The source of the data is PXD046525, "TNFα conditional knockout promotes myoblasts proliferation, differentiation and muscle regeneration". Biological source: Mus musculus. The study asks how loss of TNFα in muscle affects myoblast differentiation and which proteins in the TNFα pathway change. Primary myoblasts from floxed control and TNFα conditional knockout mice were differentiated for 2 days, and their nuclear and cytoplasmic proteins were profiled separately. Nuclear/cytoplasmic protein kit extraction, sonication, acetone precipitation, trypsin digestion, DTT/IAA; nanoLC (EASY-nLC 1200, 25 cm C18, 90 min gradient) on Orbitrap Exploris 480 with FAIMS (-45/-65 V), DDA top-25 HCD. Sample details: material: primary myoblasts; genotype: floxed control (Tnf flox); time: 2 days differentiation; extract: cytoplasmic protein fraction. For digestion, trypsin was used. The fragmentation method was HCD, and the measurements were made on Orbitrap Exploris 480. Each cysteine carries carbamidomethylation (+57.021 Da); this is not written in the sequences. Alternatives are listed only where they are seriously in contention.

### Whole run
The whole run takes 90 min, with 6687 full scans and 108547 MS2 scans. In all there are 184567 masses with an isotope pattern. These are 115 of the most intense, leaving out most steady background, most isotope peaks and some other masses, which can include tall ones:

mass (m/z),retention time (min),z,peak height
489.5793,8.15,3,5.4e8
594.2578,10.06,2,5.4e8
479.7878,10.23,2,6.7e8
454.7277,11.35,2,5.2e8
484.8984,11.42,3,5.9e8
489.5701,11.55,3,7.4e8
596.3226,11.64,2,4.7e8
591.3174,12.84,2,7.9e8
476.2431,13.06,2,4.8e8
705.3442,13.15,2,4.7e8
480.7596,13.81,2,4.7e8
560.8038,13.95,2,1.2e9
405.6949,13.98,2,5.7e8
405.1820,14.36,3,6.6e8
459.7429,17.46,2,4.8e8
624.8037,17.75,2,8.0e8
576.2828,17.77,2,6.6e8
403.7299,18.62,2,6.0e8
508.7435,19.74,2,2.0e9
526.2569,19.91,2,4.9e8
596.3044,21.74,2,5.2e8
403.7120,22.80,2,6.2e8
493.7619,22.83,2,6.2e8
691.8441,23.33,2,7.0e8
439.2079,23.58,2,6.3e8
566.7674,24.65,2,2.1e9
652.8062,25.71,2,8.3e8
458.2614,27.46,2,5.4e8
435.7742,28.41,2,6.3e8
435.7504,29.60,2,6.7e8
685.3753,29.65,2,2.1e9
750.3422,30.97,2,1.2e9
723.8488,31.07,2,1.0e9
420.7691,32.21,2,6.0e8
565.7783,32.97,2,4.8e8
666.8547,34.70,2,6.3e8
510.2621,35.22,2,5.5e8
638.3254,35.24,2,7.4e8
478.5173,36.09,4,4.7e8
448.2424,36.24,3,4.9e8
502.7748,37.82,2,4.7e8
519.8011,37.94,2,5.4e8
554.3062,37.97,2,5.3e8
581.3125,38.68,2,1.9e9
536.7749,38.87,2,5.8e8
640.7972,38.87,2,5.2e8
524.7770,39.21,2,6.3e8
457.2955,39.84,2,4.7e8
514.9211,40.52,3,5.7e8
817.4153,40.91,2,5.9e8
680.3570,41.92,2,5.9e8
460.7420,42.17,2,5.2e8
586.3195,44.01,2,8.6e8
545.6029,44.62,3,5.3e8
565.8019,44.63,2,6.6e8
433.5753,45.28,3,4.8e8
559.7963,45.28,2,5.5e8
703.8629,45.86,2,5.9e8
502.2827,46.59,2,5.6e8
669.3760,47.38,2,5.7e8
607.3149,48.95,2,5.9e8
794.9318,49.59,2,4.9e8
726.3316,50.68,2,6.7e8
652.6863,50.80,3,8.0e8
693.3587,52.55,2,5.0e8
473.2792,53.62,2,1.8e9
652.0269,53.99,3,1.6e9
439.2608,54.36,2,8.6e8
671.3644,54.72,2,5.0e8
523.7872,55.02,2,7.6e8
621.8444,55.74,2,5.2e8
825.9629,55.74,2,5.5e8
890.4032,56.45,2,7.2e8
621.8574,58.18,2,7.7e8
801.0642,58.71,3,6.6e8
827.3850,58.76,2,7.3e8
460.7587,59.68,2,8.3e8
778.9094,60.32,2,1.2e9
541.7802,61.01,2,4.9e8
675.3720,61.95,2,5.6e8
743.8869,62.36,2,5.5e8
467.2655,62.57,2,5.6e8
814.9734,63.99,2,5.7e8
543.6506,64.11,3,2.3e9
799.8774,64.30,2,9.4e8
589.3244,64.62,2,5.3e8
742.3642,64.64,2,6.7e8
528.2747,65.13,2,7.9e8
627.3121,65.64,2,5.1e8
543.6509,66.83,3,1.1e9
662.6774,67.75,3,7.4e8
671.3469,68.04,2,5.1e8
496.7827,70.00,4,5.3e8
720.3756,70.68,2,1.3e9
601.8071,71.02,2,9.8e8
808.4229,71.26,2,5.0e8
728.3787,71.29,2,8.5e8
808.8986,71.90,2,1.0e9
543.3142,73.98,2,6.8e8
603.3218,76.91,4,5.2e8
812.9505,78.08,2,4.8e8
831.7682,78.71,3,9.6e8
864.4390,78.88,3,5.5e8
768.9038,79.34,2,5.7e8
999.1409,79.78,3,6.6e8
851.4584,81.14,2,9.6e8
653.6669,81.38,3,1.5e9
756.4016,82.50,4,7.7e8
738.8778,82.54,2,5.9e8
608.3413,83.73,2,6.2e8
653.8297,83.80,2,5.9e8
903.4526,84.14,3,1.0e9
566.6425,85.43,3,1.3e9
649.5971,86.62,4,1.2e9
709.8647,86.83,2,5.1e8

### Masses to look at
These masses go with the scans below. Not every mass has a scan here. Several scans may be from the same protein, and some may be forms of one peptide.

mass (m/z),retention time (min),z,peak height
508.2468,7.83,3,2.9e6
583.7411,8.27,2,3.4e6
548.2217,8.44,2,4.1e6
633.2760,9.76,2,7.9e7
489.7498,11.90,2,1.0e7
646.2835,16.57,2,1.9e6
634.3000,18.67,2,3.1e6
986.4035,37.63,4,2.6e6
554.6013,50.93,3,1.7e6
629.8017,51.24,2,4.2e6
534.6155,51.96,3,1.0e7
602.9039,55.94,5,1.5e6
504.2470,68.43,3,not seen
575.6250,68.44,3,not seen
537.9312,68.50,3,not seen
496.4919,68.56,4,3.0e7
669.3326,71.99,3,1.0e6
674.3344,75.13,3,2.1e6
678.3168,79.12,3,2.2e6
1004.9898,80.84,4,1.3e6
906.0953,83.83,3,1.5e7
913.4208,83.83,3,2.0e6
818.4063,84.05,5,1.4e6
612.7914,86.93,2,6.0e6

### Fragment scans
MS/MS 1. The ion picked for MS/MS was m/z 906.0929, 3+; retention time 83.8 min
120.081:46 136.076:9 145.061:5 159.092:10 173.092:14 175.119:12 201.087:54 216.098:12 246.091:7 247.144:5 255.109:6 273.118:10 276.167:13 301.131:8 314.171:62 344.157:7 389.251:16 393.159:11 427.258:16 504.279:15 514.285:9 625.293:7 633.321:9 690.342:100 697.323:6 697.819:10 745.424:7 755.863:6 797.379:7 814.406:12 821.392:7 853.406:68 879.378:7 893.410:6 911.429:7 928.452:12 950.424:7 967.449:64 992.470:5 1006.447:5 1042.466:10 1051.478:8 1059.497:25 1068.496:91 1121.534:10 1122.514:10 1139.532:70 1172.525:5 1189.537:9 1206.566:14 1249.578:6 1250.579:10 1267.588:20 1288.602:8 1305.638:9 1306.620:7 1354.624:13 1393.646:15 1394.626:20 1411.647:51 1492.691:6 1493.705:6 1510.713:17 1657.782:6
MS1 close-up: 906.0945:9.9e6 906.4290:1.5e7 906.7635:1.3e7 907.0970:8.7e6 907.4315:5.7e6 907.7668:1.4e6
Peaks accounted for: 175.119 y1+, 276.167 y2+, 389.251 y3+, 504.279 y4+, 633.321 y5+, 690.342 y6+, 853.406 y7+, 967.449 y8+, 1068.496 y9+, 1139.532 y10+, 1267.588 y11+, 1354.624 y12+, 1411.647 y13+, 1510.713 y14+, 755.863 y14++, 1657.782 y15+, 201.087 b2+, 314.171 b3+, 427.258 b4+, 514.285 b5+, 814.406 b7+, 928.452 b8+, 1059.497 b9+, 1206.566 b10+, 1305.638 b11+, 950.424 y8-NH3+, 1051.478 y9-NH3+, 1122.514 y10-NH3+, 1249.578 y11-H2O+, 625.293 y11-H2O++, 1393.646 y13-H2O+, 1394.626 y13-NH3+, 697.323 y13-H2O++, 697.819 y13-NH3++, 1492.691 y14-H2O+, 797.379 b7-NH3+, 911.429 b8-NH3+, 1042.466 b9-NH3+, 1189.537 b10-NH3+, 1288.602 b11-NH3+, 173.092 a2+, 145.061 int(GS), 216.098 int(SQ), 246.091 int(NM), 247.144 int(FV), 255.109 int(GSQ-H2O), 273.118 int(GSQ), 301.131 int(NW), 344.157 int(GSQA), 393.159 int(NMF), 120.081 immonium F, 136.076 immonium Y, 159.092 immonium W, 1493.705 y14-H2O+ M+1
Leading candidate: AEILSNWNMFVGSQATNYGEDLTR [99%]
Source protein: Reticulocalbin-3 (Rcn3, Q8BH97)

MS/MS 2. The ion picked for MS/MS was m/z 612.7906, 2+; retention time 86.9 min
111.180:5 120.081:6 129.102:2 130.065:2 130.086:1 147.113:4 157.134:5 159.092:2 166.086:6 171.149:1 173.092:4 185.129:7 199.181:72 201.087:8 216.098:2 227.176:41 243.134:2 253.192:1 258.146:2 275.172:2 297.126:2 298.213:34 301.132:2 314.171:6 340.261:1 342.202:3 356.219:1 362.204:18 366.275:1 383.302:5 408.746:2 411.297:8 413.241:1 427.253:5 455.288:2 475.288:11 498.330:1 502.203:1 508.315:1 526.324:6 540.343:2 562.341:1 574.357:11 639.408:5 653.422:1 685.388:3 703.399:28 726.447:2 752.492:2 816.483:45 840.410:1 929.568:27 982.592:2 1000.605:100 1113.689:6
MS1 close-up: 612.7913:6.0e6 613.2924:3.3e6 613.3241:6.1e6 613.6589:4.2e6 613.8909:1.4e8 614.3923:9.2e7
Against scan 1, this peptide measures about 1491.69 Da lighter. Shared peaks include that scan's b2+, b3+ and b4+. Shifted by that mass: scan 1's y15+ to 166.086 (y1+ here).
Peaks accounted for: 166.086 y1+, 297.126 y2+, 201.087 b2+, 314.171 b3+, 427.253 b4+, 173.092 a2+, 120.081 immonium F, 159.092 immonium W
Leading candidate: AEILSNWNMF [70%] / another sequence or form [30%]
Source protein: Reticulocalbin-3 (Rcn3, Q8BH97), if the peptide is right

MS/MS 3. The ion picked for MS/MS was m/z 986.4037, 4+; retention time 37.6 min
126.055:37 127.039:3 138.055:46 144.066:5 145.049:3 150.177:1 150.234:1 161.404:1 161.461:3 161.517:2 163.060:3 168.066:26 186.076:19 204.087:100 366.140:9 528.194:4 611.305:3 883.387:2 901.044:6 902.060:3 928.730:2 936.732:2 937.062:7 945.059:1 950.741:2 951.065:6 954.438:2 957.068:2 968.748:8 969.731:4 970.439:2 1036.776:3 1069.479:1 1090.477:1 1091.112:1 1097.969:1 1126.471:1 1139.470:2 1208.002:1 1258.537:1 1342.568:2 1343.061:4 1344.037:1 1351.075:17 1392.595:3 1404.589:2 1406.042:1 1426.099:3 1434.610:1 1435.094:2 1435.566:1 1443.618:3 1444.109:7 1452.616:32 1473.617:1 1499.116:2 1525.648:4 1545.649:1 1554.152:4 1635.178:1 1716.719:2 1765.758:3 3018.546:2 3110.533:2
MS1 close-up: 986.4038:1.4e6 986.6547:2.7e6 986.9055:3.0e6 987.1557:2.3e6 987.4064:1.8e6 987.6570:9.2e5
Peaks accounted for: 611.305 y5+, 954.438 y8+, 1069.479 y9+, 1765.758 y15+, 883.387 y15++, 1097.969 y18++, 1126.471 y19++, 1208.002 y20++, 1258.537 y21++, 1090.477 b10+, 138.055 oxonium HexNAc fragment, 144.066 oxonium HexNAc fragment, 168.066 oxonium HexNAc-2H2O, 186.076 oxonium HexNAc-H2O, 204.087 oxonium HexNAc, 366.140 oxonium HexHexNAc, 528.194 oxonium Hex2HexNAc, 901.044 Y0+++, 968.748 Y1+++, 1351.075 Y0++, 1452.616 Y1++, 1525.648 Y1+Fuc++, 1554.152 Y2++, 1635.178 Y3++
Leading candidate: N(+1241.45)ATYGHYEPGEEFHDVEDAETYK [90%]
Source protein: Reticulocalbin-3 (Rcn3, Q8BH97)

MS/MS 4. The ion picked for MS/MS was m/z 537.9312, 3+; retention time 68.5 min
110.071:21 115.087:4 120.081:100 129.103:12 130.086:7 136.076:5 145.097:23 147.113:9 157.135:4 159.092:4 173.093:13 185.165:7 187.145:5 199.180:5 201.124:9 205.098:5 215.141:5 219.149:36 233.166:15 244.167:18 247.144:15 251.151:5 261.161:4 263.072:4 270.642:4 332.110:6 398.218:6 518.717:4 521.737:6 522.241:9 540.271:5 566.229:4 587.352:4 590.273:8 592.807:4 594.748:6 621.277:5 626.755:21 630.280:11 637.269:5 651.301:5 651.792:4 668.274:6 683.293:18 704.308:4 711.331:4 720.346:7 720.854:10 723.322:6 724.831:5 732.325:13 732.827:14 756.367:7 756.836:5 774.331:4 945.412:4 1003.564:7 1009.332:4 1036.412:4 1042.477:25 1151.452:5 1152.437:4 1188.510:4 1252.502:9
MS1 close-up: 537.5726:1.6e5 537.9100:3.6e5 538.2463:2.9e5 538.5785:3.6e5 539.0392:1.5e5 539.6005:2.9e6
Peaks accounted for: 540.271 y4+, 270.642 y4++, 945.412 y7+, 1042.477 y8+, 521.737 y8++, 590.273 y9++, 720.346 y11++, 173.093 b2+, 711.331 y11-H2O++, 145.097 a2+, 398.218 int(FLH), 110.071 immonium H, 120.081 immonium F, 720.854 y11++ M+1
Leading candidate: TAFLHPEEFPHMR [50%] / another sequence or form [50%]
Source protein: Reticulocalbin-3 (Rcn3, Q8BH97), if the peptide is right

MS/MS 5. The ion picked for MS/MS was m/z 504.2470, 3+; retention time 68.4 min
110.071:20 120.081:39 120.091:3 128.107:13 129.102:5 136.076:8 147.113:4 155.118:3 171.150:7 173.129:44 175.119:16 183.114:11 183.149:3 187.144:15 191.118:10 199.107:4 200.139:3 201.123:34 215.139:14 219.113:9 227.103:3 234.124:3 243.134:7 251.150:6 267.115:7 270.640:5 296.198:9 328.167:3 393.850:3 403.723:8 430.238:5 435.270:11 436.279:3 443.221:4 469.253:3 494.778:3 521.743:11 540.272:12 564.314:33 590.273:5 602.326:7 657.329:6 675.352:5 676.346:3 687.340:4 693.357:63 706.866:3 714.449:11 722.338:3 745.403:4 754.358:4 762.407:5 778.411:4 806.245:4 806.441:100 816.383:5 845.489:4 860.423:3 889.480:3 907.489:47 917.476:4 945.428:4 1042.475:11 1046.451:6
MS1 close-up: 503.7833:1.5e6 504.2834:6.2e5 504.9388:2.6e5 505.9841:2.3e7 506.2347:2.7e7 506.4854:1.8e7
Peaks accounted for: 175.119 y1+, 443.221 y3+, 540.272 y4+, 270.640 y4++, 687.340 y5+, 816.383 y6+, 945.428 y7+, 1042.475 y8+, 521.743 y8++, 590.273 y9++, 393.850 y9+++, 219.113 b2+, 469.253 b4+, 191.118 a2+, 110.071 immonium H, 120.081 immonium F
Leading candidate: AFLHPEEFPHMR [99%]
Source protein: Reticulocalbin-3 (Rcn3, Q8BH97)

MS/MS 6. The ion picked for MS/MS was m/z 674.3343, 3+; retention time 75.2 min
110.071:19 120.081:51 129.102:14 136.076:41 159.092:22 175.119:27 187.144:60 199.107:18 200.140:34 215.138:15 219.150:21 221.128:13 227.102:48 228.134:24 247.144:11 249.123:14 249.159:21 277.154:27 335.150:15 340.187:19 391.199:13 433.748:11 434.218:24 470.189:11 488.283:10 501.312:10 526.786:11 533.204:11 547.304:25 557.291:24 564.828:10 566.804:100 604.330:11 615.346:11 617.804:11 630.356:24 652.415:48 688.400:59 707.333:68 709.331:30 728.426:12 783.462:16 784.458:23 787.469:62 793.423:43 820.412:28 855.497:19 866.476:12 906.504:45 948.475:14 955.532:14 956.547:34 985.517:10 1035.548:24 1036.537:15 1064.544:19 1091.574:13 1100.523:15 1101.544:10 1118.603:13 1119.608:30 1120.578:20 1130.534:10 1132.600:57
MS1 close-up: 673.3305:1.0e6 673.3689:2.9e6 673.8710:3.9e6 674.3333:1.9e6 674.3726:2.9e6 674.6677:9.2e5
Peaks accounted for: 175.119 y1+, 335.150 y2+, 434.218 y3+, 547.304 y4+, 707.333 y5+, 820.412 y6+, 948.475 y8+, 709.331 y13++, 277.154 b2+, 604.330 b5+, 1130.534 b11+, 249.159 a2+, 470.189 int(PAEGD), 136.076 immonium Y
Leading candidate: YLVVEPAEGDGALCLVCR [99%]
Source protein: EPM2A-interacting protein 1 (Epm2aip1, Q8VEH5)

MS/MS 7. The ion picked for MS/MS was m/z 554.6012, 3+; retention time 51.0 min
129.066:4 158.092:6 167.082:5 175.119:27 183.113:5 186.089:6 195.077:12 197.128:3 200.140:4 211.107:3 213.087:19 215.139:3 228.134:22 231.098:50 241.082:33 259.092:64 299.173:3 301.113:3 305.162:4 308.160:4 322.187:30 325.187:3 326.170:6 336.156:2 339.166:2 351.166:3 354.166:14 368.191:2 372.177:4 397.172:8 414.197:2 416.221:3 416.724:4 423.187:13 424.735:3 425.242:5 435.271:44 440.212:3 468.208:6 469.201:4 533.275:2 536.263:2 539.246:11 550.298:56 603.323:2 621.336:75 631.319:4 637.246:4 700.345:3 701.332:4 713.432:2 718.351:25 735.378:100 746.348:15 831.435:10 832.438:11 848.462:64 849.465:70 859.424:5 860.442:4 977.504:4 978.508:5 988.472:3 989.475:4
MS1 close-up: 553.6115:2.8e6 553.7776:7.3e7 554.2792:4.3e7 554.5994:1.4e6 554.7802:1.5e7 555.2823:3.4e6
Peaks accounted for: 175.119 y1+, 718.351 y6+, 831.435 y7+, 416.221 y7++, 158.092 y1-NH3+, 700.345 y6-H2O+, 701.332 y6-NH3+, 351.166 y6-NH3++, 832.438 y7+ M+1
Leading candidate: QN(+0.98)QSRESLEQAQSR [30%] / NLPYYETETFEVR as its M+1 isotope [5%] / another sequence or form [65%]
Source protein: Rap guanine nucleotide exchange factor 2 (Rapgef2, Q8CHG7), if the peptide is right

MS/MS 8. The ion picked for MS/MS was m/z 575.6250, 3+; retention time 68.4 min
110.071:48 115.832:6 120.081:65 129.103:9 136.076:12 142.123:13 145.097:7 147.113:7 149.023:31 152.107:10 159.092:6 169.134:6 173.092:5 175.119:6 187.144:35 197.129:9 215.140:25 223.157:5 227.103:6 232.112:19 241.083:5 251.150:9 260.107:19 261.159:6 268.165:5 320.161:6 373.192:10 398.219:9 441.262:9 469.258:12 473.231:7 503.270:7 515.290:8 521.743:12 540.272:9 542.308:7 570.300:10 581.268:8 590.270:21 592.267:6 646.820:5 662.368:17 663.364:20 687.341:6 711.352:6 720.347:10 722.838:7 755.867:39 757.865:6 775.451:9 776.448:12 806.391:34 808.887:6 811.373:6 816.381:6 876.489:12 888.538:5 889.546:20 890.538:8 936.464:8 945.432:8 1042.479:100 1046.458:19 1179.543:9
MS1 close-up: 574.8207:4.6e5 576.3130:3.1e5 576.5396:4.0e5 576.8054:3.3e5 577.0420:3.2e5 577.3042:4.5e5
Relative to scan 5, the neutral mass is about 214.13 Da heavier. Shared peaks include that scan's y1+, y4+, y5+, y6+, y7+, y8+, y8++ and y9++.
Peaks accounted for: 175.119 y1+, 540.272 y4+, 687.341 y5+, 816.381 y6+, 945.432 y7+, 1042.479 y8+, 521.743 y8++, 1179.543 y9+, 590.270 y9++, 646.820 y10++, 720.347 y11++, 755.867 y12++, 806.391 y13++, 215.140 b2+, 581.268 y9-H2O++, 711.352 y11-H2O++, 197.129 b2-H2O+, 268.165 b3-H2O+, 187.144 a2+, 145.097 int(TA-CO), 173.092 int(TA), 223.157 int(LH-CO), 227.103 int(PE), 251.150 int(LH), 261.159 int(FL), 320.161 int(TAF), 398.219 int(FLH), 469.258 int(AFLH), 110.071 immonium H, 120.081 immonium F
Leading candidate: LTAFLHPEEFPHMR [99%]
Source protein: Reticulocalbin-3 (Rcn3, Q8BH97)

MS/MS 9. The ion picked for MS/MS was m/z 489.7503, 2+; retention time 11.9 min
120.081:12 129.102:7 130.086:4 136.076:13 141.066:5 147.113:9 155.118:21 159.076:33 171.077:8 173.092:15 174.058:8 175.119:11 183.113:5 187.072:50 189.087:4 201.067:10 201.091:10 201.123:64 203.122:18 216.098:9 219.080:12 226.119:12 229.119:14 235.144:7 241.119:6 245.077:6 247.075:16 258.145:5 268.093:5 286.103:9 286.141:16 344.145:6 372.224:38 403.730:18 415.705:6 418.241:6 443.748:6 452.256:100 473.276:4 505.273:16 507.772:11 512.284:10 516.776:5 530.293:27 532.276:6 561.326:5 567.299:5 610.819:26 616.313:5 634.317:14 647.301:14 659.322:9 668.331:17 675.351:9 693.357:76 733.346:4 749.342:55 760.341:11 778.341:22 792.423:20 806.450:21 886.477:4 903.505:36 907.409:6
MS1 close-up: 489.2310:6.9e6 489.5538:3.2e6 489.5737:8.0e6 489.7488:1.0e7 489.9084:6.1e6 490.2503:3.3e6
Peaks accounted for: 147.113 y1+, 372.224 y3+, 473.276 y4+, 530.293 y5+, 693.357 y6+, 792.423 y7+, 187.072 b2+, 286.141 b3+, 129.102 y1-H2O+, 130.086 y1-NH3+, 512.284 y5-H2O+, 675.351 y6-H2O+, 159.076 a2+, 258.145 a3+, 136.076 immonium Y
Leading candidate: DAVYGTPQK [99%]
Source protein: Isoform 2 of Choline transporter-like protein 2 (Slc44a2, Q8BY89-2) (or a close relative)

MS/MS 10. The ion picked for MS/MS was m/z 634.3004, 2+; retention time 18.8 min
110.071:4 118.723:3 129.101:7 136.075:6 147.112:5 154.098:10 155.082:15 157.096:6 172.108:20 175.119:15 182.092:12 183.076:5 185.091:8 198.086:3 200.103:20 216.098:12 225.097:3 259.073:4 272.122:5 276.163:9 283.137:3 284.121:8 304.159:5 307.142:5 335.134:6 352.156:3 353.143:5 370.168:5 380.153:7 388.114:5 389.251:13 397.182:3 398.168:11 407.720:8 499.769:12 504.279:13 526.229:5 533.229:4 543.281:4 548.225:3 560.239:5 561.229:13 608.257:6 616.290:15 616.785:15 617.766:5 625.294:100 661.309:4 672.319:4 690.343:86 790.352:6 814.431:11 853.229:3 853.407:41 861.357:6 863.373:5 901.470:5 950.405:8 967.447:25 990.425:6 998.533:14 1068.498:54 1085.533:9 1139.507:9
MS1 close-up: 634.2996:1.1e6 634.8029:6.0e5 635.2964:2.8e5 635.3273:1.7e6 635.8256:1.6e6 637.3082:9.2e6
Compared with scan 1, this peptide measures about 1448.67 Da lighter. Recurring here: that scan's y1+, y3+, y4+, y6+, y7+, y8+ and y9+.
Peaks accounted for: 175.119 y1+, 389.251 y3+, 504.279 y4+, 690.343 y6+, 853.407 y7+, 967.447 y8+, 1068.498 y9+, 200.103 b2+, 616.290 y5-NH3+, 182.092 b2-H2O+, 183.076 b2-NH3+, 283.137 b3-H2O+, 284.121 b3-NH3+, 397.182 b4-H2O+, 398.168 b4-NH3+, 561.229 b5-NH3+, 172.108 a2+, 625.294 parent-H2O++, 198.086 int(TN-H2O), 216.098 int(TN), 335.134 int(NYG), 136.075 immonium Y
Leading candidate: QATNYGEDLTR [99%]
Source protein: Reticulocalbin-3 (Rcn3, Q8BH97)

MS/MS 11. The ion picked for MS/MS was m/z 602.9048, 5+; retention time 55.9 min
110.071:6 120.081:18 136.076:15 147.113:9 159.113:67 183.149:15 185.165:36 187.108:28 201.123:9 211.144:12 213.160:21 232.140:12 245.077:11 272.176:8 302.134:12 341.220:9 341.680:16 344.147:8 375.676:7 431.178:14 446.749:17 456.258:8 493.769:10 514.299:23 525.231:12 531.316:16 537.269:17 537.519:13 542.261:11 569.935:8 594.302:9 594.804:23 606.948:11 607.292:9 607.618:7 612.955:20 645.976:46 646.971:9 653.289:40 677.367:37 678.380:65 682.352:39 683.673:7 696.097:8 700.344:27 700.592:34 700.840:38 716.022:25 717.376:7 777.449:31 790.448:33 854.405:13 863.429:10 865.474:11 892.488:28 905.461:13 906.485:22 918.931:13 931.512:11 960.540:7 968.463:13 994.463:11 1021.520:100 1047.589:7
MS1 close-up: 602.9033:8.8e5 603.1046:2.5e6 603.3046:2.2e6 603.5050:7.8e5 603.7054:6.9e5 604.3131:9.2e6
Peaks accounted for: 232.140 y2+, 854.405 y15++, 569.935 y15+++, 918.931 y16++, 612.955 y16+++, 968.463 y17++, 645.976 y17+++, 683.673 y18+++, 716.022 y19+++, 213.160 b2+, 185.165 a2+, 110.071 immonium H
Leading candidate: VLPPSQDQPLVEANHLLHESDTDKDGR [85%] / another sequence or form [15%]
Source protein: Reticulocalbin-3 (Rcn3, Q8BH97)

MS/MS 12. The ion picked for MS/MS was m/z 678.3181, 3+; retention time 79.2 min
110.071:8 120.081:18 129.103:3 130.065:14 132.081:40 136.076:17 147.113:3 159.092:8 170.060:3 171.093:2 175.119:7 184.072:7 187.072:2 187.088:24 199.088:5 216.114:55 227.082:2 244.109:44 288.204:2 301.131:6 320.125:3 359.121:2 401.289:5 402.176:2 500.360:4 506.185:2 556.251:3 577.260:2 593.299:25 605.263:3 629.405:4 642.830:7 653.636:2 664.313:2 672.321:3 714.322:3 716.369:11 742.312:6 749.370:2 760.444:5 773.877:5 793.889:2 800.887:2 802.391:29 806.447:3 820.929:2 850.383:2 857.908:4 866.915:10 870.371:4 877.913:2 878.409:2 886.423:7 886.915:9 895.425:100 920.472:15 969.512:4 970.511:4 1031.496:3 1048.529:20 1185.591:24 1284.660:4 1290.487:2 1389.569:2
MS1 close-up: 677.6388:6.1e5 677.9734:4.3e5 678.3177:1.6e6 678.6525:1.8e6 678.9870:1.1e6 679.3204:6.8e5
Peaks accounted for: 175.119 y1+, 288.204 y2+, 401.289 y3+, 500.360 y4+, 629.405 y5+, 760.444 y6+, 920.472 y7+, 1048.529 y8+, 1185.591 y9+, 593.299 y9++, 1284.660 y10+, 642.830 y10++, 716.369 y11++, 773.877 y12++, 802.391 y13++, 866.915 y14++, 895.425 y15++, 244.109 b2+, 301.131 b3+, 1031.496 y8-NH3+, 793.889 y13-NH3++, 857.908 y14-H2O++, 886.423 y15-H2O++, 886.915 y15-NH3++, 216.114 a2+, 672.321 parent-H2O+++, 187.072 int(GE), 320.125 int(GDF), 359.121 int(GEGD), 110.071 immonium H, 120.081 immonium F, 159.092 immonium W
Leading candidate: GWGEGDFVHQCMEVLLR [99%]
Source protein: EPM2A-interacting protein 1 (Epm2aip1, Q8VEH5)

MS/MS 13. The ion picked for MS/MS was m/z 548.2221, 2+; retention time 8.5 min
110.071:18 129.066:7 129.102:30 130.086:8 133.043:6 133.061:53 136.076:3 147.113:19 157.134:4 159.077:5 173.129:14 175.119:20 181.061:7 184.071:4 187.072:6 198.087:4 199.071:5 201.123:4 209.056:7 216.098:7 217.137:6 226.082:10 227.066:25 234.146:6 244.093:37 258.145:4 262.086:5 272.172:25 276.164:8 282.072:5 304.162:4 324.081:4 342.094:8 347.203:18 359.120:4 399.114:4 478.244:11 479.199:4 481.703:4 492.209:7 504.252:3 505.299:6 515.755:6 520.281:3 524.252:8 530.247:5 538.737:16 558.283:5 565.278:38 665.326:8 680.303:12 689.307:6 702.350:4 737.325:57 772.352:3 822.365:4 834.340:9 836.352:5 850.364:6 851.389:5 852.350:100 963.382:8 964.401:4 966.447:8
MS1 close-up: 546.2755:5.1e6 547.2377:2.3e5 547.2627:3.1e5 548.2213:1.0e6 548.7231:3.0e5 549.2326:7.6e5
Peaks accounted for: 175.119 y1+, 276.164 y2+, 347.203 y3+, 478.244 y4+, 565.278 y5+, 680.303 y6+, 737.325 y7+, 852.350 y8+, 244.093 b2+, 359.120 b3+, 834.340 y8-H2O+, 963.382 y9-NH3+, 481.703 y9-H2O++, 226.082 b2-H2O+, 227.066 b2-NH3+, 342.094 b3-NH3+, 399.114 b4-NH3+, 216.098 a2+
Leading candidate: DQDGDSMATR [99%]
Source protein: Reticulocalbin-3 (Rcn3, Q8BH97)

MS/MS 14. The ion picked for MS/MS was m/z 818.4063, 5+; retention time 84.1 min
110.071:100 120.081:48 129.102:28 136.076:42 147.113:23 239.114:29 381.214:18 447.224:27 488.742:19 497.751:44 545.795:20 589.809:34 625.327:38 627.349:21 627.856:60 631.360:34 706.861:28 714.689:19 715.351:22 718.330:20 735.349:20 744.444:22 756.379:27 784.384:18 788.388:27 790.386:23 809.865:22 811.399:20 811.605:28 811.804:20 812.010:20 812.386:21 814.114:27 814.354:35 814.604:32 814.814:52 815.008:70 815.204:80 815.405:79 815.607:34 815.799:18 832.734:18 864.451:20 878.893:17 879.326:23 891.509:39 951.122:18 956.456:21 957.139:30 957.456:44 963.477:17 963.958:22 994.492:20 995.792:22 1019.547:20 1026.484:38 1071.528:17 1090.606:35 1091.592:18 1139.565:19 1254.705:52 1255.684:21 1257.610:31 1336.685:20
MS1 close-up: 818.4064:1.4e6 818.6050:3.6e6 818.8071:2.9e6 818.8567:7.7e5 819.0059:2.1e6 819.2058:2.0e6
Peaks accounted for: 147.113 y1+, 381.214 y3+, 631.360 y5+, 744.444 y6+, 891.509 y7+, 1090.606 y9+, 1336.685 y11+, 239.114 b2+, 756.379 b6+, 447.224 b7++, 994.492 b8+, 497.751 b8++, 589.809 b10++, 625.327 b11++, 706.861 b12++, 788.388 b13++, 1071.528 b18++, 714.689 b18+++, 832.734 b21+++, 956.456 b24+++, 129.102 y1-H2O+, 488.742 b8-H2O++, 963.477 b16-H2O++, 963.958 b16-NH3++, 815.008 parent-NH3^5, 110.071 immonium H, 120.081 immonium F, 136.076 immonium Y, 815.204 parent-NH3^5 M+1, 815.405 parent-NH3^5 M+2, 815.607 parent-NH3^5 M+3
Leading candidate: HTWAFLHTLAAYYPDRPTPEQQQDMAQFIHIFSK [99%]
Source protein: FAD-linked sulfhydryl oxidase ALR (Gfer, P56213)

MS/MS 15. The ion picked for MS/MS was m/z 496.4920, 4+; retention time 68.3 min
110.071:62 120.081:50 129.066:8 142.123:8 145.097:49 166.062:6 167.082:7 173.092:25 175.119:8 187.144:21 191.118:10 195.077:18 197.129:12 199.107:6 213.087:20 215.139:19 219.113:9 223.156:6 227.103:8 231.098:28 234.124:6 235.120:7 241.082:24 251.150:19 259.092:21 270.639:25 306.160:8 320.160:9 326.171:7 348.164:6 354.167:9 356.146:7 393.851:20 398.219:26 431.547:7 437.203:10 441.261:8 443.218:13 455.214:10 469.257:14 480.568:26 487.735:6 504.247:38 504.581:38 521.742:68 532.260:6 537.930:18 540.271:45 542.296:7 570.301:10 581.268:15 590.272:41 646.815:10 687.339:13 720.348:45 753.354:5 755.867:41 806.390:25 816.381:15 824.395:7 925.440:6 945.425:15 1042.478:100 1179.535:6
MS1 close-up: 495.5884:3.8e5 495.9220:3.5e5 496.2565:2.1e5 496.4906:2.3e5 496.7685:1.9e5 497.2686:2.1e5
Relative to scan 8, this peptide measures about 258.09 Da heavier. The peaks in common include scan 8's y8+, y8++, y9+, y9++, y10++, y11++, y12++ and y13++.
Peaks accounted for: 175.119 y1+, 306.160 y2+, 443.218 y3+, 540.271 y4+, 270.639 y4++, 687.339 y5+, 816.381 y6+, 945.425 y7+, 1042.478 y8+, 521.742 y8++, 348.164 y8+++, 1179.535 y9+, 590.272 y9++, 393.851 y9+++, 646.815 y10++, 431.547 y10+++, 720.348 y11++, 480.568 y11+++, 755.867 y12++, 504.247 y12+++, 806.390 y13++, 537.930 y13+++, 259.092 b2+, 581.268 y9-H2O++, 241.082 b2-H2O+, 354.167 b3-H2O+, 455.214 b4-H2O+, 231.098 a2+, 145.097 int(TA-CO), 173.092 int(TA), 187.144 int(LT-CO), 191.118 int(AF-CO), 197.129 int(LT-H2O), 199.107 int(PE-CO), 215.139 int(LT), 219.113 int(AF), 223.156 int(LH-CO), 227.103 int(PE), 235.120 int(HP), 251.150 int(LH), 320.160 int(TAF), 356.146 int(PEE), 398.219 int(FLH), 469.257 int(AFLH), 110.071 immonium H, 120.081 immonium F, 504.581 y12+++ M+1
Leading candidate: EELTAFLHPEEFPHMR [99%]
Source protein: Reticulocalbin-3 (Rcn3, Q8BH97)

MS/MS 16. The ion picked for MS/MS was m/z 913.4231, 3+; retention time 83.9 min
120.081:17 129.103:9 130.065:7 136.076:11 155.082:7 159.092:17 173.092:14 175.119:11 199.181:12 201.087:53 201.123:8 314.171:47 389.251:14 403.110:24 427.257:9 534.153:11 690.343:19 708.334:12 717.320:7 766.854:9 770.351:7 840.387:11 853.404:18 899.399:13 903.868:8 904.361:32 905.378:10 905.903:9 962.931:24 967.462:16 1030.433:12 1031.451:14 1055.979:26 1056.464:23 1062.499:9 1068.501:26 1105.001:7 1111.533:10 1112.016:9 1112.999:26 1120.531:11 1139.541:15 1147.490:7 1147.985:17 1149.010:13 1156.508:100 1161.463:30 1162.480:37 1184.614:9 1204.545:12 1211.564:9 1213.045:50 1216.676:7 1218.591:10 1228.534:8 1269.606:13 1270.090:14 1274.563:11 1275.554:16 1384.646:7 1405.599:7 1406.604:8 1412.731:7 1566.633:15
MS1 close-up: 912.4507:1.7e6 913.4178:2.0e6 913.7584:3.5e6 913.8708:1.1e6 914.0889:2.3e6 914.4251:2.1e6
Peaks accounted for: none made
Leading candidate: no reliable match

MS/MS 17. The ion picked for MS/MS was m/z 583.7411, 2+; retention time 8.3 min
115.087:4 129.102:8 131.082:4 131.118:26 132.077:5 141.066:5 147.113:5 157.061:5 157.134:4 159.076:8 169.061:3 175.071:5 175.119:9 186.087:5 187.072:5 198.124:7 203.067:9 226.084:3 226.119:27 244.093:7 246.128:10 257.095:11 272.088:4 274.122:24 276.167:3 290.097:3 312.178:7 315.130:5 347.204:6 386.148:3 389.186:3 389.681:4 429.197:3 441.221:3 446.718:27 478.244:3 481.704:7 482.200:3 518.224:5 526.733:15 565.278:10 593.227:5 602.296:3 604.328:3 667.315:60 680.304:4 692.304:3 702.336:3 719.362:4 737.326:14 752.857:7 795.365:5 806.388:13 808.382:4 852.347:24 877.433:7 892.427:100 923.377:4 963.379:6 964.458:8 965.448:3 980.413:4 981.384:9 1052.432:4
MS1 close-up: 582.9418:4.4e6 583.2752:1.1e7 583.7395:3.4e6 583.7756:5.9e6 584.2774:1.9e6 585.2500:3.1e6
Against scan 13, the neutral mass is about 71.04 Da heavier. Recurring here: scan 13's y1+, y2+, y3+, y4+, y5+, y6+, y7+ and y8+. Shifted by that mass: that scan's b2+ to 315.130 (b3+ here).
Peaks accounted for: 175.119 y1+, 276.167 y2+, 347.204 y3+, 478.244 y4+, 565.278 y5+, 680.304 y6+, 737.326 y7+, 852.347 y8+, 980.413 y9+, 187.072 b2+, 315.130 b3+, 963.379 y9-NH3+, 481.704 y9-H2O++, 482.200 y9-NH3++, 169.061 b2-H2O+, 159.076 a2+
Leading candidate: ADQDGDSMATR [99%]
Source protein: Reticulocalbin-3 (Rcn3, Q8BH97)

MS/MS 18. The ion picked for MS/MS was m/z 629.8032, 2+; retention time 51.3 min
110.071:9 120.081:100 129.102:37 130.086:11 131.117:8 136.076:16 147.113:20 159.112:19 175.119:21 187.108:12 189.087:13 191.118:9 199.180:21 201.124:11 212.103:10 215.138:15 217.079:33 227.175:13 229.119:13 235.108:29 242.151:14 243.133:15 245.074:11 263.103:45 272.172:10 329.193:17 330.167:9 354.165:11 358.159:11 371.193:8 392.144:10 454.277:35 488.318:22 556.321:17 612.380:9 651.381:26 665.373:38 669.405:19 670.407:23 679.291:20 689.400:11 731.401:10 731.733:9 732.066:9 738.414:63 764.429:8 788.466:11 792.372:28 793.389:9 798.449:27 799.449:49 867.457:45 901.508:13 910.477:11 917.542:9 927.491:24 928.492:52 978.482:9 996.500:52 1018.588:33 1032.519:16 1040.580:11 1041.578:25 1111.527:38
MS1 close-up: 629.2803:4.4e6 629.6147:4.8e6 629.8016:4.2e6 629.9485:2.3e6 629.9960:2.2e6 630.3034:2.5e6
Peaks accounted for: 175.119 y1+, 488.318 y4+, 651.381 y5+, 738.414 y6+, 867.457 y7+, 996.500 y8+, 1111.527 y9+, 263.103 b2+, 392.144 b3+, 978.482 y8-H2O+, 235.108 a2+, 120.081 immonium F, 136.076 immonium Y
Leading candidate: FDEESYSLLR [99%]
Source protein: Translocon-associated protein subunit delta (Ssr4, Q62186)

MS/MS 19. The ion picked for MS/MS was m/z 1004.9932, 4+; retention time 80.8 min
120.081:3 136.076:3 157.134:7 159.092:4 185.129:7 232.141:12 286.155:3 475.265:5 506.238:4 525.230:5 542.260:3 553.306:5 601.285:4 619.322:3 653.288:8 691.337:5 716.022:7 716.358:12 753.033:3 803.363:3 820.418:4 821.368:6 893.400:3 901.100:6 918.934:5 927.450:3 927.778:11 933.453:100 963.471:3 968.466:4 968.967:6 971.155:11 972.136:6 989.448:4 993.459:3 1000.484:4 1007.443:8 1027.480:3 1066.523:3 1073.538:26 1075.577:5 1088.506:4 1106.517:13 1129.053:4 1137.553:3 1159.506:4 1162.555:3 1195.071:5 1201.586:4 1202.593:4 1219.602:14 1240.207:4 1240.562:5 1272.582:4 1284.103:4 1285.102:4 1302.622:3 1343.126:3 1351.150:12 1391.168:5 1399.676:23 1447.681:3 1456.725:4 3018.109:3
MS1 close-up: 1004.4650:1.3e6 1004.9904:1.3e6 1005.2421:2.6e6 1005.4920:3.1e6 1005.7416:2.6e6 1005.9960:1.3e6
Relative to scan 11, the neutral mass is about 1006.46 Da heavier. The peaks in common include scan 11's y2+, y16++, y17++ and y19+++. Moved by the same mass: that scan's b2+ to 1219.602 (b11+ here).
Peaks accounted for: 232.141 y2+, 475.265 y4+, 159.092 y4+++, 691.337 y6+, 893.400 y8+, 1159.506 y10+, 1272.582 y11+, 918.934 y16++, 968.466 y17++, 1073.538 y19++, 716.022 y19+++, 1137.553 y20++, 1195.071 y21++, 1302.622 y23++, 1351.150 y24++, 901.100 y24+++, 1399.676 y25++, 933.453 y25+++, 971.155 y26+++, 601.285 b6+, 821.368 b8+, 1007.443 b9+, 1106.517 b10+, 1219.602 b11+, 1129.053 y20-NH3++, 1391.168 y25-NH3++, 803.363 b8-H2O+, 989.448 b9-H2O+, 1088.506 b10-H2O+, 1201.586 b11-H2O+, 1000.484 parent-H2O++++, 286.155 int(WV), 506.238 int(VGYW), 525.230 int(PPSQD), 653.288 int(PPSQDQ), 136.076 immonium Y, 716.358 y19+++ M+1, 968.967 y17++ M+1, 1202.593 b11-H2O+ M+1
Leading candidate: LDGSEVGYWVLPPSQDQPLVEANHLLHESDTDKDGR [99%]
Source protein: Reticulocalbin-3 (Rcn3, Q8BH97)

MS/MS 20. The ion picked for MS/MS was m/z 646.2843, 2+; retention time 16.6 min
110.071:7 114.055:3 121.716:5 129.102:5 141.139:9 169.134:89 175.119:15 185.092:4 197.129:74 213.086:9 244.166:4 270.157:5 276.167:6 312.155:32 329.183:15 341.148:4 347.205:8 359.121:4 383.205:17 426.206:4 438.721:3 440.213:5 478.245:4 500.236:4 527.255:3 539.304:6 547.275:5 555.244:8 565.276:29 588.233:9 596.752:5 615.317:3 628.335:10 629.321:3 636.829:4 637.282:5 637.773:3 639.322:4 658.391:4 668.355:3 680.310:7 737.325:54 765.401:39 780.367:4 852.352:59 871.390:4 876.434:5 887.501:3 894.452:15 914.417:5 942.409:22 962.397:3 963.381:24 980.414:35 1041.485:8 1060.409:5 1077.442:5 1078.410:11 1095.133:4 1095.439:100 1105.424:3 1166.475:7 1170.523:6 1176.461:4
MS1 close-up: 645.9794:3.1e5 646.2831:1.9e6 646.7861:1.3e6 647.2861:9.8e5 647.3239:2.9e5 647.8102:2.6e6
Relative to scan 17, this peptide measures about 125.09 Da heavier. The peaks in common include scan 17's y2+, y3+, y4+, y5+, y6+, y7+, y8+ and y9+. Moved by the same mass: scan 17's b2+ to 312.155 (b3+ here), b3+ to 440.213 (b4+ here).
Peaks accounted for: 175.119 y1+, 276.167 y2+, 347.205 y3+, 478.245 y4+, 565.276 y5+, 680.310 y6+, 737.325 y7+, 852.352 y8+, 980.414 y9+, 1095.439 y10+, 1166.475 y11+, 197.129 b2+, 312.155 b3+, 440.213 b4+, 555.244 b5+, 962.397 y9-H2O+, 963.381 y9-NH3+, 1078.410 y10-NH3+, 169.134 a2+, 637.282 parent-H2O++, 637.773 parent-NH3++, 359.121 int(DQD)
Leading candidate: (+26.02)-VADQDGDSMATR [75%] / another sequence or form [25%]
Source protein: Reticulocalbin-3 (Rcn3, Q8BH97), if the peptide is right

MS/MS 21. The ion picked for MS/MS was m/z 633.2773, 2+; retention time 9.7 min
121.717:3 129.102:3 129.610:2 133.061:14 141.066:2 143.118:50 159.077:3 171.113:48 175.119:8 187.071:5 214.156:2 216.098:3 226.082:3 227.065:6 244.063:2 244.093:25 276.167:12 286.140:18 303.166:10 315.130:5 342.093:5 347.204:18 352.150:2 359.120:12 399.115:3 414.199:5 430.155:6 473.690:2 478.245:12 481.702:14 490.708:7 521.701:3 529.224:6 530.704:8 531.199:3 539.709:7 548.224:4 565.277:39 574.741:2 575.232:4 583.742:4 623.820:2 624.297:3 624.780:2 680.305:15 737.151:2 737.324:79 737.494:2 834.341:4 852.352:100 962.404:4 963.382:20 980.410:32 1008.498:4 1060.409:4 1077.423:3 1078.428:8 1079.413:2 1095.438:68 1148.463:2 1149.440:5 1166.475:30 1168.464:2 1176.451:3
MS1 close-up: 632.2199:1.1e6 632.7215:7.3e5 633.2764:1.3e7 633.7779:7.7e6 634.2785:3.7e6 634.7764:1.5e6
Against scan 17, this peptide measures about 99.07 Da heavier. Shared peaks include that scan's y2+, y3+, y4+, y5+, y6+, y7+, y8+ and y9+. Moved by the same mass: that scan's b2+ to 286.140 (b3+ here), b3+ to 414.199 (b4+ here).
Peaks accounted for: 175.119 y1+, 276.167 y2+, 347.204 y3+, 478.245 y4+, 565.277 y5+, 680.305 y6+, 737.324 y7+, 852.352 y8+, 980.410 y9+, 490.708 y9++, 1095.438 y10+, 548.224 y10++, 1166.475 y11+, 583.742 y11++, 171.113 b2+, 286.140 b3+, 414.199 b4+, 529.224 b5+, 834.341 y8-H2O+, 962.404 y9-H2O+, 963.382 y9-NH3+, 481.702 y9-H2O++, 1077.423 y10-H2O+, 539.709 y10-NH3++, 1148.463 y11-H2O+, 1149.440 y11-NH3+, 574.741 y11-H2O++, 575.232 y11-NH3++, 143.118 a2+, 159.077 int(AD-CO), 187.071 int(AD), 216.098 int(DQ-CO), 244.093 int(DQ), 315.130 int(ADQ), 359.120 int(DQD), 430.155 int(ADQD)
Leading candidate: VADQDGDSMATR [99%]
Source protein: Reticulocalbin-3 (Rcn3, Q8BH97)

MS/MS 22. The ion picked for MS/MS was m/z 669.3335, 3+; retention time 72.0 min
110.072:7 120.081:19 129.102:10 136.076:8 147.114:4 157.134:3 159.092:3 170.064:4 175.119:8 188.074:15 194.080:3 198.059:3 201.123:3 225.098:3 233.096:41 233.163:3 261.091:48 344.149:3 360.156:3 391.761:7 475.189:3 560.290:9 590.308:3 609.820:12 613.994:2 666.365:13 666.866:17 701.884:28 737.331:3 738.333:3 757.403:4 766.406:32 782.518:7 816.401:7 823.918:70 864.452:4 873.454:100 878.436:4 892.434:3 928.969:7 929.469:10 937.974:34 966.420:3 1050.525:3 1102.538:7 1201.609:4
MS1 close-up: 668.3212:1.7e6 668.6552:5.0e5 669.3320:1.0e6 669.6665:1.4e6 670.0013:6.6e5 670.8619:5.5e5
Peaks accounted for: 175.119 y1+, 590.308 y4+, 816.401 y6+, 560.290 y8++, 609.820 y9++, 666.365 y10++, 701.884 y11++, 766.406 y12++, 823.918 y13++, 873.454 y14++, 937.974 y15++, 261.091 b2+, 360.156 b3+, 475.189 b4+, 1102.538 y8-NH3+, 1201.609 y9-NH3+, 757.403 y12-H2O++, 864.452 y14-H2O++, 928.969 y15-H2O++, 929.469 y15-NH3++, 233.096 a2+, 120.081 immonium F, 159.092 immonium W, 666.866 y10++ M+1
Leading candidate: MEVDEALVFRPEWTQR [99%]
Source protein: EPM2A-interacting protein 1 (Epm2aip1, Q8VEH5)

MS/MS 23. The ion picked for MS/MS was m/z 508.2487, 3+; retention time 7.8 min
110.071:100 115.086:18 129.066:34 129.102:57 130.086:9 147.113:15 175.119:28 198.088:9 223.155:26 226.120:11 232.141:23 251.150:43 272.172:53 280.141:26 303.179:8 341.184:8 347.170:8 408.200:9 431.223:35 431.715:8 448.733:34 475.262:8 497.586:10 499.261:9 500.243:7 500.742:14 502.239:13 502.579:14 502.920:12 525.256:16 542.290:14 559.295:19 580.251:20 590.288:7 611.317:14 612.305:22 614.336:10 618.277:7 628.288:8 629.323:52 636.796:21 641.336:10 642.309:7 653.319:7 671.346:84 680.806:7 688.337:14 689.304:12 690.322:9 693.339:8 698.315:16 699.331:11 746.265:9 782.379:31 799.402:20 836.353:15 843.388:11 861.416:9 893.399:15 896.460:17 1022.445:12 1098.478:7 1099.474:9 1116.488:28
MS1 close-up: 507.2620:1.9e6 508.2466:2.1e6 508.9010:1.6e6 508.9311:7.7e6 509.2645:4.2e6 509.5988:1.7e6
Relative to scan 19, this peptide measures about 2494.22 Da lighter. The peaks in common include that scan's y2+, y4+ and y8+.
Peaks accounted for: 175.119 y1+, 232.141 y2+, 347.170 y3+, 475.262 y4+, 590.288 y5+, 893.399 y8+, 1022.445 y9+, 580.251 y10++, 636.796 y11++, 693.339 y12++, 251.150 b2+, 628.288 y11-NH3++, 223.155 a2+, 502.239 parent-H2O+++, 502.579 parent-NH3+++, 110.071 immonium H
Leading candidate: HLLHESDTDKDGR [99%]
Source protein: Reticulocalbin-3 (Rcn3, Q8BH97)

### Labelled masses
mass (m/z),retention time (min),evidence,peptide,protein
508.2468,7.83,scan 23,HLLHESDTDKDGR,Rcn3
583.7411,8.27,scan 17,ADQDGDSMATR,Rcn3
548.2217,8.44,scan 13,DQDGDSMATR,Rcn3
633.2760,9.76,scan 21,VADQDGDSMATR,Rcn3
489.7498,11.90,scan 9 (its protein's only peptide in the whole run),DAVYGTPQK,Slc44a2 (or a close relative) (rests on one peptide)
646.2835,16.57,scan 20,(+26.02)-VADQDGDSMATR (uncertain),"Rcn3, if the peptide is right"
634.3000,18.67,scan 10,QATNYGEDLTR,Rcn3
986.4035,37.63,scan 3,N(+1241.45)ATYGHYEPGEEFHDVEDAETYK,Rcn3
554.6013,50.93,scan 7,QN(+0.98)QSRESLEQAQSR (only a guess),"Rapgef2, if the peptide is right"
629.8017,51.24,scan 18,FDEESYSLLR,Ssr4
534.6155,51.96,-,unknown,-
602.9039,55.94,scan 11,VLPPSQDQPLVEANHLLHESDTDKDGR,Rcn3
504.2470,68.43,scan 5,AFLHPEEFPHMR,Rcn3
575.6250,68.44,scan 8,LTAFLHPEEFPHMR,Rcn3
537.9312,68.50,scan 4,TAFLHPEEFPHMR (uncertain),"Rcn3, if the peptide is right"
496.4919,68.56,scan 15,EELTAFLHPEEFPHMR,Rcn3
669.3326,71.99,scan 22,MEVDEALVFRPEWTQR,Epm2aip1
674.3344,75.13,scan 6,YLVVEPAEGDGALCLVCR,Epm2aip1
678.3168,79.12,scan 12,GWGEGDFVHQCMEVLLR,Epm2aip1
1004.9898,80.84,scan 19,LDGSEVGYWVLPPSQDQPLVEANHLLHESDTDKDGR,Rcn3
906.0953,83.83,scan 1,AEILSNWNMFVGSQATNYGEDLTR,Rcn3
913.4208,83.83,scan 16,unknown,-
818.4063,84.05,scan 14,HTWAFLHTLAAYYPDRPTPEQQQDMAQFIHIFSK,Gfer
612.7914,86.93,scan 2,AEILSNWNMF (uncertain),"Rcn3, if the peptide is right"

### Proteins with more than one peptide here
- Scans 1, 3, 5, 8, 10, 11, 13, 15, 17, 19, 21 and 23: 12 peptides of Reticulocalbin-3 (Rcn3, Q8BH97). These scans cover residues 140-162, 174-201, 261-296 and 300-323 of its 328 residues. Scans 2, 4 and 20 may belong here too.
- Scans 6, 12 and 22: 3 peptides of EPM2A-interacting protein 1 (Epm2aip1, Q8VEH5). These scans cover residues 10-43 and 115-131 of its 606 residues.